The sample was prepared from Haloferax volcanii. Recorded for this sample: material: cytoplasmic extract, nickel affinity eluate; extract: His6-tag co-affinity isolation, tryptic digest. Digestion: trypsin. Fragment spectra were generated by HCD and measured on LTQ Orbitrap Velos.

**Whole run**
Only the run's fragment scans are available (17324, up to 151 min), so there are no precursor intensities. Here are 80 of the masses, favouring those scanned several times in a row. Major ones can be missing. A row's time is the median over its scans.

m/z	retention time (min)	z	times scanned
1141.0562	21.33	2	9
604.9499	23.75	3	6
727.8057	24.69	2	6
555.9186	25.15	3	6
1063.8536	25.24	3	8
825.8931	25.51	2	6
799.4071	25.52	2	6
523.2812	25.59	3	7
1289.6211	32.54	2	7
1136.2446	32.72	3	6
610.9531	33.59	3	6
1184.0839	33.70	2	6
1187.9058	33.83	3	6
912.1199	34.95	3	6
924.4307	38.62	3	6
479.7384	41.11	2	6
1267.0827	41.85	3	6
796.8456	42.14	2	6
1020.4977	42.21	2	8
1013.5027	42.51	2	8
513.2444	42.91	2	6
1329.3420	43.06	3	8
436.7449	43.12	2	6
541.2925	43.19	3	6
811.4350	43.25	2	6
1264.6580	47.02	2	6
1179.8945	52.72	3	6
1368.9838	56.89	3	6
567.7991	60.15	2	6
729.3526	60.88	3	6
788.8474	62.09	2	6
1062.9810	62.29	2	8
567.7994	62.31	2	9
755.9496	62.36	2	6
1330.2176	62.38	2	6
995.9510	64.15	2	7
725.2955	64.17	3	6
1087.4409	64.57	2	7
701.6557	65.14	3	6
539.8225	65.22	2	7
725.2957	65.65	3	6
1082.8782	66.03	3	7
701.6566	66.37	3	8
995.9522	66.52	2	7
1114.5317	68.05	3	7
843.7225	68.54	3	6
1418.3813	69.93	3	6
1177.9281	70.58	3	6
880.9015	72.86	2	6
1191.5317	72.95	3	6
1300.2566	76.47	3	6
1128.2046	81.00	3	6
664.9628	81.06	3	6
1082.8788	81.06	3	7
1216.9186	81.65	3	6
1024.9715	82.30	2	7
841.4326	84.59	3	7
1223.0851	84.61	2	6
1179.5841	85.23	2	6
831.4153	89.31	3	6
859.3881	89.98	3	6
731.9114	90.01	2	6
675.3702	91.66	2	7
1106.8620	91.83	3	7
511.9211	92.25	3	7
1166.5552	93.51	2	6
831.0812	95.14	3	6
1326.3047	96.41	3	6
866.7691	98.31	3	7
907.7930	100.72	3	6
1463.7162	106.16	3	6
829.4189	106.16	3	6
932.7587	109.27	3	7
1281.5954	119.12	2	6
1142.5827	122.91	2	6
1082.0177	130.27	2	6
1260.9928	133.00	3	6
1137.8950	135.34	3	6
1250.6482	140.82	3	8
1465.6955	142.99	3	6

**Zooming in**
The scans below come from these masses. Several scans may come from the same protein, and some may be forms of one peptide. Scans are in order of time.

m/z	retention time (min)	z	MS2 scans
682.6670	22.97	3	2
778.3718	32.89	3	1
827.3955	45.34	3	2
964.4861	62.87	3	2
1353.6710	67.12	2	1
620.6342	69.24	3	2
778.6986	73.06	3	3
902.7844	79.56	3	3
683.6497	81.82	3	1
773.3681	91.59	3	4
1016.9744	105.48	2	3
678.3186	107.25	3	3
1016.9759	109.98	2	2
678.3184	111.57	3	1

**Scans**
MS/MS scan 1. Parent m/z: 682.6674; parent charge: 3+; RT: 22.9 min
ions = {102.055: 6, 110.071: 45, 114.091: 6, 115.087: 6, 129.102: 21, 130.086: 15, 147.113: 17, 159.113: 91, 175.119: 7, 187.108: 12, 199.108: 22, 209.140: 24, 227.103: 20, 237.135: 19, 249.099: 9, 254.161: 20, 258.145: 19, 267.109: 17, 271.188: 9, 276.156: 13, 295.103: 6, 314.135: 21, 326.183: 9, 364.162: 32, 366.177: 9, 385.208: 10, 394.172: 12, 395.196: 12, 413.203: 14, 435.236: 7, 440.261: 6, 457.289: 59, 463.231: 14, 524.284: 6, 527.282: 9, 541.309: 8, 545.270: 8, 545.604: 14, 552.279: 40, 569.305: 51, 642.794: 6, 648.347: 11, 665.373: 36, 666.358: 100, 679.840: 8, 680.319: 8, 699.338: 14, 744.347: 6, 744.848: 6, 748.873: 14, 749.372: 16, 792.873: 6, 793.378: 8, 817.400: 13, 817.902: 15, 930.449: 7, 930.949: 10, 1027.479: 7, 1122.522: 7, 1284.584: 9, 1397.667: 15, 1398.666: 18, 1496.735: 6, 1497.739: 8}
Leading candidate: SVPEHVIEQHREEAEEK (99%)
Ions assigned:
- imm(E), 102.055
- imm(H), 110.071
- y1-H2O, 129.102
- y1-NH3, 130.086
- y1, 147.113
- a2, 159.113
- b2, 187.108
- y2-H2O, 258.145
- y2, 276.156
- internal PEH, 364.162
- internal EHV, 366.177
- a4, 385.208
- b4-H2O, 395.196
- b4, 413.203
- internal VPEH, 463.231
- y10^2, 642.794
- y11^2, 699.338
- y12^2, 748.873
- y12^2 M+1, 749.372
- y13^2, 817.400
- y13^2 M+1, 817.902
- y15^2, 930.449
- y15^2 M+1, 930.949
- y8, 1027.479
- y10, 1284.584
- y11, 1397.667
- y11 M+1, 1398.666
- y12, 1496.735
- y12 M+1, 1497.739

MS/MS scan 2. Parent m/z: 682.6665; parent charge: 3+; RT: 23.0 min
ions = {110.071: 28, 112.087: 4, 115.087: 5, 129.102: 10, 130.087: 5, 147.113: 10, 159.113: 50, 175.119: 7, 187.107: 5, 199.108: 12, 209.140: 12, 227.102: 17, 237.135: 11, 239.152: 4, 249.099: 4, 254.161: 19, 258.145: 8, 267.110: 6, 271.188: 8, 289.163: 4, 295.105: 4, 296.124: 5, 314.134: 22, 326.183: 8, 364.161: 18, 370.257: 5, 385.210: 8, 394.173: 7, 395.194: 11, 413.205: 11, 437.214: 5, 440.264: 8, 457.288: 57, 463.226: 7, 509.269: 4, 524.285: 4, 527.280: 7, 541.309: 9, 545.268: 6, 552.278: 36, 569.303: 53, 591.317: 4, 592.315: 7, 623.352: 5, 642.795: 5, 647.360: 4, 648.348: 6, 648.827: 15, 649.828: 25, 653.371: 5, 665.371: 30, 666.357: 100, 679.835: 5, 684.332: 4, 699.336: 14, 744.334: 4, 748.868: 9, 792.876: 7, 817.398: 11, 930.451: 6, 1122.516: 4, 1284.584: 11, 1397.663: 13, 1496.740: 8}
The same precursor as scan 1 and at about the same time. Shared peaks include scan 1's y10, y10^2, y11, y11^2, y12, y12^2, y13^2 and y15^2.
Leading candidate: SVPEHVIEQHREEAEEK (90%)
Ions assigned:
- imm(H), 110.071
- imm(R-NH3), 112.087
- y1-H2O, 129.102
- y1-NH3, 130.087
- y1, 147.113
- a2, 159.113
- b2, 187.107
- y2-H2O, 258.145
- internal PEH, 364.161
- a4, 385.210
- b4-H2O, 395.194
- b4, 413.205
- y10^2, 642.795
- y11^2, 699.336
- y12^2, 748.868
- y13^2, 817.398
- y15^2, 930.451
- y10, 1284.584
- y11, 1397.663
- y12, 1496.740

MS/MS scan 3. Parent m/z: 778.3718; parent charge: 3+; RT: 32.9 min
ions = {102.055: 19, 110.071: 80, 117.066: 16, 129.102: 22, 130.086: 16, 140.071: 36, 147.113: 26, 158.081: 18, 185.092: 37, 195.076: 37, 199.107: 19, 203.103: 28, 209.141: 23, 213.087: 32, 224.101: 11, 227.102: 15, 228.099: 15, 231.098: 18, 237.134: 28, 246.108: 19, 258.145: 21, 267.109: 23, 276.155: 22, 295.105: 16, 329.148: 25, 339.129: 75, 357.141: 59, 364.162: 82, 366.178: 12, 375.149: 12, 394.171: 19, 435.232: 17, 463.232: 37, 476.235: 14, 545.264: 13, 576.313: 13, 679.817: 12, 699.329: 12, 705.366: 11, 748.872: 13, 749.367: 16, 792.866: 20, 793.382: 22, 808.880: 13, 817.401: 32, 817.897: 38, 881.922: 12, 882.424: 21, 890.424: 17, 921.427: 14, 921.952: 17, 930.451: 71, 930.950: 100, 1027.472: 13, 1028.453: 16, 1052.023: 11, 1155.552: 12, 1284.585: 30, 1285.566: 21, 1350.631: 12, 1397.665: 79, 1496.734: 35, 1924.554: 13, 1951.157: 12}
Against scan 1, this peptide measures about 287.11 Da heavier. Shared peaks include scan 1's y2, y8, y10, y11, y12, y12^2, y13^2 and y15^2.
Leading candidate: ETGSVPEHVIEQHREEAEEK (99%)
Ions assigned:
- a1, 102.055
- imm(H), 110.071
- y1-H2O, 129.102
- y1-NH3, 130.086
- y1, 147.113
- internal PE-CO, 199.107
- y3^2, 203.103
- internal HV-CO, 209.141
- b2-H2O, 213.087
- internal PE, 227.102
- internal TGS-H2O, 228.099
- b2, 231.098
- internal HV, 237.134
- internal TGS, 246.108
- y2-H2O, 258.145
- internal EH, 267.109
- y2, 276.155
- b4-H2O, 357.141
- internal PEH, 364.162
- internal EHV, 366.178
- b4, 375.149
- internal VPEH, 463.232
- y4, 476.235
- internal PEHVI, 576.313
- y12^2, 748.872
- y12^2 M+1, 749.367
- y13-NH3^2, 808.880
- y13^2, 817.401
- y13^2 M+1, 817.897
- y14^2, 881.922
- y14^2 M+1, 882.424
- y7, 890.424
- y15^2, 930.451
- y15^2 M+1, 930.950
- y8, 1027.472
- y10, 1284.585
- y11, 1397.665
- y12, 1496.734

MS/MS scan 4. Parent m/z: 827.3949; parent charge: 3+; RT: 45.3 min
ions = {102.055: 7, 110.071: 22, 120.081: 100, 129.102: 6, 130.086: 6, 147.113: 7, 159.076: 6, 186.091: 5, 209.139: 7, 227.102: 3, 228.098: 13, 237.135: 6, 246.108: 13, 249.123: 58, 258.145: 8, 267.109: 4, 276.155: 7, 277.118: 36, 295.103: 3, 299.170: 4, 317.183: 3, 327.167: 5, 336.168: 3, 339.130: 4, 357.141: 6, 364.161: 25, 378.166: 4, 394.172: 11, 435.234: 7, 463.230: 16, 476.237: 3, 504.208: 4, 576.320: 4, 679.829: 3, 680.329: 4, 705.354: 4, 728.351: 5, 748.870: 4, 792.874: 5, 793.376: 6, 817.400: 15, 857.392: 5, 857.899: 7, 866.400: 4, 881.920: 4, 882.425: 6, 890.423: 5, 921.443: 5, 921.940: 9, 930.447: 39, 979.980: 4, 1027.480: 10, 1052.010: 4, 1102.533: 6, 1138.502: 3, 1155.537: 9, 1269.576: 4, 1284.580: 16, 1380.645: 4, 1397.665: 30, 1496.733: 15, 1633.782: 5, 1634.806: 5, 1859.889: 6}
Against scan 3, the neutral mass is about 147.07 Da heavier. Recurring here: scan 3's y8, y10, y11, y12, y12^2, y13^2, y14^2 and y15^2. Shifted by that mass: that scan's b2 to 378.166 (b3 here).
Leading candidate: FETGSVPEHVIEQHREEAEEK (99%)
Ions assigned:
- imm(E), 102.055
- imm(H), 110.071
- imm(F), 120.081
- y1-H2O, 129.102
- y1-NH3, 130.086
- y1, 147.113
- internal TG, 159.076
- internal HV-CO, 209.139
- internal PE, 227.102
- internal TGS-H2O, 228.098
- internal HV, 237.135
- internal TGS, 246.108
- a2, 249.123
- y2-H2O, 258.145
- internal EH, 267.109
- y2, 276.155
- b2, 277.118
- internal PEH, 364.161
- b3, 378.166
- internal VPEH, 463.230
- y4, 476.237
- b5-H2O, 504.208
- internal PEHVIE, 705.354
- y12^2, 748.870
- y13^2, 817.400
- y14^2, 881.920
- y14^2 M+1, 882.425
- y7, 890.423
- y15-H2O^2, 921.443
- y15-NH3^2, 921.940
- y15^2, 930.447
- y16^2, 979.980
- y8, 1027.480
- y18^2, 1052.010
- y19^2, 1102.533
- y9-NH3, 1138.502
- y9, 1155.537
- y10, 1284.580
- y11-NH3, 1380.645
- y11, 1397.665
- y12, 1496.733
- y13, 1633.782
- y15, 1859.889

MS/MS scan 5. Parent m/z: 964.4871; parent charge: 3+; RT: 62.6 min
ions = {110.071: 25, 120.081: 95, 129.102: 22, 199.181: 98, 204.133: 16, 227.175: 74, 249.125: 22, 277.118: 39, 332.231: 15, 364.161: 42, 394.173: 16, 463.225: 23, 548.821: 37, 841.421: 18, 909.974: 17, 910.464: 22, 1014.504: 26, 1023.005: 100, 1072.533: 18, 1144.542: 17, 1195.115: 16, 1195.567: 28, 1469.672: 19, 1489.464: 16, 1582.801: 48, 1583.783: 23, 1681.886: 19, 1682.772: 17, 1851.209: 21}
Leading candidate: LLFETGSVPEHVIEQHREEAEEKGK (90%)
Ions assigned:
- imm(H), 110.071
- imm(F), 120.081
- y1-H2O, 129.102
- a2, 199.181
- y2, 204.133
- b2, 227.175
- internal FE-CO, 249.125
- internal FE, 277.118
- y3, 332.231
- internal PEH, 364.161
- y14^2, 841.421
- y15^2, 909.974
- y17-NH3^2, 1014.504
- y17^2, 1023.005
- y18^2, 1072.533
- y10-NH3, 1195.567
- y12, 1469.672
- y13, 1582.801

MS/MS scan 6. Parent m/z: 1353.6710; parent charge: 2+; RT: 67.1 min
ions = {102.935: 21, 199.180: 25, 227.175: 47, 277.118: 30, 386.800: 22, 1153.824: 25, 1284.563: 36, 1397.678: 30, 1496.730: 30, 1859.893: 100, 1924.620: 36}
Compared with scan 5, the neutral mass is about 185.11 Da lighter. The peaks in common include that scan's b2. Moved by the same mass: scan 5's y12 to 1284.563 (y10 here), y13 to 1397.678 (y11 here).
Leading candidate: LLFETGSVPEHVIEQHREEAEEK (60%)
Ions assigned:
- a2, 199.180
- b2, 227.175
- internal FE, 277.118
- y10, 1284.563
- y11, 1397.678
- y12, 1496.730
- y15, 1859.893

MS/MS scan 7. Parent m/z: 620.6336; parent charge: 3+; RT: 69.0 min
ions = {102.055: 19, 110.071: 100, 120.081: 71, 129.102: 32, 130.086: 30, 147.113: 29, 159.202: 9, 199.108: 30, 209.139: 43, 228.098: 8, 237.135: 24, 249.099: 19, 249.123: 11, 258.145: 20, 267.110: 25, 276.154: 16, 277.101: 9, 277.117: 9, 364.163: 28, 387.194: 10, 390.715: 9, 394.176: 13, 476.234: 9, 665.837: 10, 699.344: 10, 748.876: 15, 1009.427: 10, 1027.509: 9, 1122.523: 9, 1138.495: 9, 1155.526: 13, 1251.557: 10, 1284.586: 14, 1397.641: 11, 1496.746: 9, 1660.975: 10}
Relative to scan 2, the neutral mass is about 186.10 Da lighter. Shared peaks include that scan's y1, y10, y11, y11^2, y12 and y12^2.
Leading candidate: PEHVIEQHREEAEEK (99%)
Ions assigned:
- imm(E), 102.055
- imm(H), 110.071
- y1-H2O, 129.102
- y1-NH3, 130.086
- y1, 147.113
- a2, 199.108
- internal HV-CO, 209.139
- internal HV, 237.135
- internal EH-H2O, 249.099
- y2-H2O, 258.145
- internal EH, 267.110
- y2, 276.154
- b3, 364.163
- y3-H2O, 387.194
- y4, 476.234
- y11^2, 699.344
- y12^2, 748.876
- y9-NH3, 1138.495
- y9, 1155.526
- y10, 1284.586
- y11, 1397.641
- y12, 1496.746

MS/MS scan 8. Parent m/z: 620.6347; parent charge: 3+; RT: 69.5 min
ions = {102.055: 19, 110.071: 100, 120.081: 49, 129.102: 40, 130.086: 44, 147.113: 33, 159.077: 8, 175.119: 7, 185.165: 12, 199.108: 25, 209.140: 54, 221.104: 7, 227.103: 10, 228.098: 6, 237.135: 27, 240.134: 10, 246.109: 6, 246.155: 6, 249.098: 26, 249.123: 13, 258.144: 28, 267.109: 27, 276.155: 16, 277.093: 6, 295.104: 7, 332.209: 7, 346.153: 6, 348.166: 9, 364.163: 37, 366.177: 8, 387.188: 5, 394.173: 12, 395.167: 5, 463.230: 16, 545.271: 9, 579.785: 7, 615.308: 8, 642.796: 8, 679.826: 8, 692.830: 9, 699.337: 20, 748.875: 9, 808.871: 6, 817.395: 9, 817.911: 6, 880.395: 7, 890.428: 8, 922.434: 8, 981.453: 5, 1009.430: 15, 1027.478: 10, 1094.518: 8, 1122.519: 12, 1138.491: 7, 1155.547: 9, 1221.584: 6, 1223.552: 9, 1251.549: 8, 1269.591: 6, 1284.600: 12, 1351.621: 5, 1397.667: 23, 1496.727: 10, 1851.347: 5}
The same precursor as scan 7. The peaks in common include that scan's y1, y2, y9, y10, y11, y11^2, y12 and y12^2.
Leading candidate: PEHVIEQHREEAEEK (99%)
Ions assigned:
- imm(E), 102.055
- imm(H), 110.071
- y1-H2O, 129.102
- y1-NH3, 130.086
- y1, 147.113
- a2, 199.108
- internal HV-CO, 209.140
- b2, 227.103
- internal HV, 237.135
- internal EH-H2O, 249.098
- y2-H2O, 258.144
- internal EH, 267.109
- y2, 276.155
- b3-H2O, 346.153
- internal EHV-H2O, 348.166
- b3, 364.163
- internal EHV, 366.177
- y3-H2O, 387.188
- internal EQH, 395.167
- b4, 463.230
- y13^3, 545.271
- y10^2, 642.796
- b11^2, 692.830
- y11^2, 699.337
- y12^2, 748.875
- y13^2, 817.395
- y7, 890.428
- y8, 1027.478
- y9, 1155.547
- y10, 1284.600
- y11, 1397.667
- y12, 1496.727

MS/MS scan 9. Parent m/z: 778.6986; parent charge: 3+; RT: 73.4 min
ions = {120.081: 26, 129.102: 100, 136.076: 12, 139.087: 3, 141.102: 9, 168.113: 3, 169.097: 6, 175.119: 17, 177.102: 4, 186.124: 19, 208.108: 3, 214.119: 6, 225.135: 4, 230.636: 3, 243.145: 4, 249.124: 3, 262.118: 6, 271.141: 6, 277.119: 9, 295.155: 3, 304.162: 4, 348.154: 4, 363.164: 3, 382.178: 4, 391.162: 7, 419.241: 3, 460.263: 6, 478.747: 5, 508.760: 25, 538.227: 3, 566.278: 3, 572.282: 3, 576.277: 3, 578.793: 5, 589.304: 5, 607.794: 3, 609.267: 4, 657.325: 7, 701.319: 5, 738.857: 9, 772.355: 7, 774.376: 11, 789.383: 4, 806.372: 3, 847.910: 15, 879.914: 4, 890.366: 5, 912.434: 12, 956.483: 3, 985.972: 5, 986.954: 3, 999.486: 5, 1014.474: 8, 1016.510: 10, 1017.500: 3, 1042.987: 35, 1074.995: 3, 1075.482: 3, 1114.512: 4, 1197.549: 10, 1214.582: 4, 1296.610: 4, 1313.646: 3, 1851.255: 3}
Leading candidate: GKGGFEFAYVM(+15.99)DNLAEERER (99%)
Ions assigned:
- imm(F), 120.081
- imm(Y), 136.076
- b2-H2O, 168.113
- b2-NH3, 169.097
- y1, 175.119
- b2, 186.124
- b3-H2O, 225.135
- y3^2, 230.636
- b3, 243.145
- internal GGF, 262.118
- y4^2, 295.155
- y2, 304.162
- internal EFA, 348.154
- internal FAY, 382.178
- internal GGFE, 391.162
- y3, 460.263
- y8^2, 508.760
- y9^2, 566.278
- y4-NH3, 572.282
- b6, 576.277
- y4, 589.304
- y5-NH3, 701.319
- y6-NH3, 772.355
- y13-CH4SO^2, 774.376
- y6, 789.383
- y13^2, 806.372
- y14-CH4SO^2, 847.910
- y14^2, 879.914
- y8-NH3, 999.486
- y8, 1016.510
- y18-CH4SO^2, 1042.987
- y18^2, 1074.995
- y9-NH3, 1114.512
- y10-CH4SO, 1214.582
- y11-CH4SO, 1313.646

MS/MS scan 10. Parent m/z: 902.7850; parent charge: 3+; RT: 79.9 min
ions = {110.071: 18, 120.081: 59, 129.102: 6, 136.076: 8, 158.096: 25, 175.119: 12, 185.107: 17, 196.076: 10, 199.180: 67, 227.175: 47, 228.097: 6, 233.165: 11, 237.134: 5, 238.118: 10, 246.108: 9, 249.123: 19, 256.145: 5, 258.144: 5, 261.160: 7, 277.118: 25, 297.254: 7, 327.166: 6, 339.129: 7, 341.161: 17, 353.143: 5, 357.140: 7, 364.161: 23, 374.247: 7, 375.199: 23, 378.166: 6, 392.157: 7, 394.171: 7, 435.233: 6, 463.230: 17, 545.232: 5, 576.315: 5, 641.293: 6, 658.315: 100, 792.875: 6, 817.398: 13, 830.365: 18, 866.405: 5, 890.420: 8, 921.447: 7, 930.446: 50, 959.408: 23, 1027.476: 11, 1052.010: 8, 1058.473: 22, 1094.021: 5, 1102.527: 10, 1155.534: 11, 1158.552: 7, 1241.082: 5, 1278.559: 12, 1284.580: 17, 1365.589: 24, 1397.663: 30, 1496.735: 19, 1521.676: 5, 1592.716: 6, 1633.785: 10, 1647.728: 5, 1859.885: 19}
Against scan 5, this peptide measures about 185.11 Da lighter. Shared peaks include that scan's b2. Moved by the same mass, divided by the ion's charge: that scan's y12 to 1284.580 (y10 here), y17^2 to 930.446 (y15^2 here).
Leading candidate: LLFETGSVPEHVIEQHREEAEEK (99%)
Ions assigned:
- imm(H), 110.071
- imm(F), 120.081
- y1-H2O, 129.102
- a2, 199.180
- b2, 227.175
- internal TGS-H2O, 228.097
- internal LF-CO, 233.165
- internal HV, 237.134
- internal TGS, 246.108
- internal FE-CO, 249.123
- y2-H2O, 258.144
- internal LF, 261.160
- internal FE, 277.118
- internal PEH, 364.161
- b3, 374.247
- internal FET, 378.166
- internal VPEH, 463.230
- internal PEHVI, 576.315
- y13^2, 817.398
- y7, 890.420
- y15-H2O^2, 921.447
- y15^2, 930.446
- y8, 1027.476
- y18^2, 1052.010
- y19-NH3^2, 1094.021
- y19^2, 1102.527
- y9, 1155.534
- y10, 1284.580
- y11, 1397.663
- y12, 1496.735
- y13, 1633.785
- y15, 1859.885

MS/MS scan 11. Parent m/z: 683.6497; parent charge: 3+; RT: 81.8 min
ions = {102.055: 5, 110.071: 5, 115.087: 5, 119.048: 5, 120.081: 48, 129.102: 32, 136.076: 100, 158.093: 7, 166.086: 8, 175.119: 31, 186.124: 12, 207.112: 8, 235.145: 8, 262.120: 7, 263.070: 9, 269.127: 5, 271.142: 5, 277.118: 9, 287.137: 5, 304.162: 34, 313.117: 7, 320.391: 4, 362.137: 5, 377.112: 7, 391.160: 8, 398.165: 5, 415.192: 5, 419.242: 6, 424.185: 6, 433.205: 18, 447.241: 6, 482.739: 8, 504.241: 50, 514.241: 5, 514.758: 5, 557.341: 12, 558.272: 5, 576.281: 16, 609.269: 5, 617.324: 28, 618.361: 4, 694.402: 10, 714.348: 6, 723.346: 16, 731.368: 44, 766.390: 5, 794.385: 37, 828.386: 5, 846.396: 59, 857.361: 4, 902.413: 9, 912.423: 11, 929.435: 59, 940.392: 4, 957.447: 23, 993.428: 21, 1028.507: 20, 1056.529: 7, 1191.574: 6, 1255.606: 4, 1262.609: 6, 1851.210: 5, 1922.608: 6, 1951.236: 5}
Relative to scan 9, the neutral mass is about 285.15 Da lighter. Shared peaks include that scan's b2, b6, y1 and y2. Moved by the same mass: scan 9's y6 to 504.241 (y4 here), y8 to 731.368 (y6 here).
Leading candidate: GKGGFEFAYVM(+15.99)DNLAEER (99%)
Ions assigned:
- imm(E), 102.055
- imm(F), 120.081
- imm(Y), 136.076
- y1-NH3, 158.093
- y1, 175.119
- b2, 186.124
- internal GGF, 262.120
- internal M(+15.99)D, 263.070
- internal FE, 277.118
- y2-NH3, 287.137
- y2, 304.162
- internal VM(+15.99)D, 362.137
- internal M(+15.99)DN, 377.112
- internal GGFE, 391.160
- y3-H2O, 415.192
- internal FEF, 424.185
- y3, 433.205
- y4, 504.241
- b6-H2O, 558.272
- b6, 576.281
- y5, 617.324
- y6-NH3, 714.348
- b7, 723.346
- y6, 731.368
- a8, 766.390
- b8, 794.385
- y7-H2O, 828.386
- y7, 846.396
- y8-CH4SO, 929.435
- b9, 957.447
- y8, 993.428
- y9-CH4SO, 1028.507
- y11-CH4SO, 1262.609

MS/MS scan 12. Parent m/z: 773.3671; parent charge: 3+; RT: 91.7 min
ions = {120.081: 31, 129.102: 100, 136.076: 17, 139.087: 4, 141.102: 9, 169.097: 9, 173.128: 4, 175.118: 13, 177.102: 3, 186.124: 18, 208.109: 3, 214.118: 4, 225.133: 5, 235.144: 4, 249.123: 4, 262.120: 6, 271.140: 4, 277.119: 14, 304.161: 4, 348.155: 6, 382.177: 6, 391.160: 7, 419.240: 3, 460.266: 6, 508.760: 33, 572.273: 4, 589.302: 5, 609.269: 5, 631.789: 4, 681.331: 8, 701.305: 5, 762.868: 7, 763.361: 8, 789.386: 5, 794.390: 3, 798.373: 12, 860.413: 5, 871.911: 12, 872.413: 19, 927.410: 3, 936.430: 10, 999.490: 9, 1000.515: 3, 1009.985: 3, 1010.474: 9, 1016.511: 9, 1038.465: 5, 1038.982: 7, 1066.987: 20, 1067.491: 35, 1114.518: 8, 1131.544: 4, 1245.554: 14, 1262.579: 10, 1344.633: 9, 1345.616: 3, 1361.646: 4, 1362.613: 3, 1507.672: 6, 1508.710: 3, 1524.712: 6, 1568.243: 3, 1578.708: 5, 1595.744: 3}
Compared with scan 9, this peptide measures about 15.99 Da lighter. The peaks in common include that scan's b2, y1, y2, y3, y4, y6, y8 and y8^2. Shifted by that mass, divided by the ion's charge: scan 9's y13^2 to 798.373, y14^2 to 871.911, y18^2 to 1066.987.
Leading candidate: GKGGFEFAYVMDNLAEERER (99%)
Ions assigned:
- imm(F), 120.081
- imm(Y), 136.076
- b2-NH3, 169.097
- y1, 175.118
- b2, 186.124
- b3-H2O, 225.133
- internal FE-CO, 249.123
- internal GGF, 262.120
- internal FE, 277.119
- y2, 304.161
- internal EFA, 348.155
- internal FAY, 382.177
- internal GGFE, 391.160
- y3, 460.266
- y8^2, 508.760
- y4-NH3, 572.273
- y4, 589.302
- y10^2, 631.789
- y11^2, 681.331
- y12^2, 762.868
- y6, 789.386
- b8, 794.390
- y13^2, 798.373
- y14^2, 871.911
- y14^2 M+1, 872.413
- y15^2, 936.430
- y8-NH3, 999.490
- y8, 1016.511
- y17^2, 1038.465
- y18^2, 1066.987
- y18^2 M+1, 1067.491
- y9-NH3, 1114.518
- y9, 1131.544
- y10-NH3, 1245.554
- y10, 1262.579
- y11-NH3, 1344.633
- y11, 1361.646
- y12-NH3, 1507.672
- y12, 1524.712
- y13-NH3, 1578.708
- y13, 1595.744

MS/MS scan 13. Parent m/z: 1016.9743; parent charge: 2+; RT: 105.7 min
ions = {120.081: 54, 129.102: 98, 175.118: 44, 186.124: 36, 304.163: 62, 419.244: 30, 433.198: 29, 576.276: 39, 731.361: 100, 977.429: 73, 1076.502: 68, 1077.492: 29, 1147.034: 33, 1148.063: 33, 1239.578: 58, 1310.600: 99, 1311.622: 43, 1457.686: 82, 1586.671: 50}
Relative to scan 11, the neutral mass is about 15.99 Da lighter. The peaks in common include scan 11's b2, b6, y1, y2, y3 and y6. Shifted by that mass: that scan's y8 to 977.429.
Leading candidate: GKGGFEFAYVMDNLAEER (99%)
Ions assigned:
- imm(F), 120.081
- y1, 175.118
- b2, 186.124
- y2, 304.163
- y3, 433.198
- b6, 576.276
- y6, 731.361
- y8, 977.429
- y9, 1076.502
- y10, 1239.578
- y11, 1310.600
- y12, 1457.686

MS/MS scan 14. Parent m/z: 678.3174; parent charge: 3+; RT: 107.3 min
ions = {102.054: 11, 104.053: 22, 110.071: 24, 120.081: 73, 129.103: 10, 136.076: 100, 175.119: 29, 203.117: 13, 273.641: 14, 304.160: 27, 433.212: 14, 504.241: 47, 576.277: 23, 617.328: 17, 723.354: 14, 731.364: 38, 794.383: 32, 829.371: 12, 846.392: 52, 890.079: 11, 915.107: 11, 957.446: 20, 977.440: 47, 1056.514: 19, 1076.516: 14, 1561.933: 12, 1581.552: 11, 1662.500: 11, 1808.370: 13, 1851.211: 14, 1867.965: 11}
Same neutral mass as scan 13, at another charge, but 2 min later. Recurring here: scan 13's b6, y1, y2, y6, y8 and y9.
Leading candidate: GKGGFEFAYVMDNLAEER (99%)
Ions assigned:
- imm(E), 102.054
- imm(M), 104.053
- imm(F), 120.081
- imm(Y), 136.076
- y1, 175.119
- y2, 304.160
- y3, 433.212
- y4, 504.241
- b6, 576.277
- y5, 617.328
- b7, 723.354
- y6, 731.364
- b8, 794.383
- y7-NH3, 829.371
- y7, 846.392
- b9, 957.446
- y8, 977.440
- b10, 1056.514
- y9, 1076.516

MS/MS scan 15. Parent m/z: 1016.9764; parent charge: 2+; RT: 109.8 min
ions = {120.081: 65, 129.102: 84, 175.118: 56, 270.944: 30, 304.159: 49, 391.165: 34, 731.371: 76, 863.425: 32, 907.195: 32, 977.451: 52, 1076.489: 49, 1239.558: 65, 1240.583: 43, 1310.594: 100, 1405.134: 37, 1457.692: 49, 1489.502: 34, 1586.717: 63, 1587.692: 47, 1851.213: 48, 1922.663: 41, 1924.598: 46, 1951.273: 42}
Same precursor as scan 13, but 4 min later. Recurring here: that scan's y1, y2, y6, y8, y9, y10, y11 and y12.
Leading candidate: GKGGFEFAYVMDNLAEER (98%)
Ions assigned:
- imm(F), 120.081
- y1, 175.118
- y2, 304.159
- y6, 731.371
- y8, 977.451
- y9, 1076.489
- y10, 1239.558
- y11, 1310.594
- y12, 1457.692
- y13, 1586.717

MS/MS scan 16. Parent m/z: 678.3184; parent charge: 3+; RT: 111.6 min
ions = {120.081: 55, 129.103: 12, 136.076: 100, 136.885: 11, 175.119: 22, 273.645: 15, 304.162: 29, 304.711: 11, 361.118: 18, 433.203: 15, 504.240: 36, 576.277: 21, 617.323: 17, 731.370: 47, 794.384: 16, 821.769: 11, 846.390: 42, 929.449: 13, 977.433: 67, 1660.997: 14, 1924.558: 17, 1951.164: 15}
Same neutral mass as scan 13, at another charge, but 6 min later. The peaks in common include scan 13's b6, y1, y2, y3, y6 and y8.
Leading candidate: GKGGFEFAYVMDNLAEER (99%)
Ions assigned:
- imm(F), 120.081
- imm(Y), 136.076
- y1, 175.119
- y2, 304.162
- internal MDN, 361.118
- y3, 433.203
- y4, 504.240
- b6, 576.277
- y5, 617.323
- y6, 731.370
- b8, 794.384
- y7, 846.390
- y8, 977.433

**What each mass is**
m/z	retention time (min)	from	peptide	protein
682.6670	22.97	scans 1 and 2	SVPEHVIEQHREEAEEK	tuf
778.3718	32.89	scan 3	ETGSVPEHVIEQHREEAEEK	tuf
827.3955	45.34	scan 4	FETGSVPEHVIEQHREEAEEK	tuf
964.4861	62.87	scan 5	LLFETGSVPEHVIEQHREEAEEKGK	tuf
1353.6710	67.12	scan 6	LLFETGSVPEHVIEQHREEAEEK (uncertain)	tuf, if the peptide is right
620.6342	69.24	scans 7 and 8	PEHVIEQHREEAEEK	tuf
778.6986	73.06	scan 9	GKGGFEFAYVM(+15.99)DNLAEERER	tuf
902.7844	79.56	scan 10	LLFETGSVPEHVIEQHREEAEEK	tuf
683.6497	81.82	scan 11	GKGGFEFAYVM(+15.99)DNLAEER	tuf
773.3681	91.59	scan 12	GKGGFEFAYVMDNLAEERER	tuf
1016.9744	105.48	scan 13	GKGGFEFAYVMDNLAEER	tuf
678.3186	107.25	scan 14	GKGGFEFAYVMDNLAEER	tuf
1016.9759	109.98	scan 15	GKGGFEFAYVMDNLAEER	tuf
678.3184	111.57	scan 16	GKGGFEFAYVMDNLAEER	tuf

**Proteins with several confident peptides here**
- Scans 1, 2, 3, 4, 5, 7, 8, 9, 10, 11, 12, 13, 14, 15 and 16: 8 peptides of Elongation factor 1-alpha (tuf, A0A6C0USX6). These scans cover residues 26-68 of its 421 residues. Scan 6 may belong here too.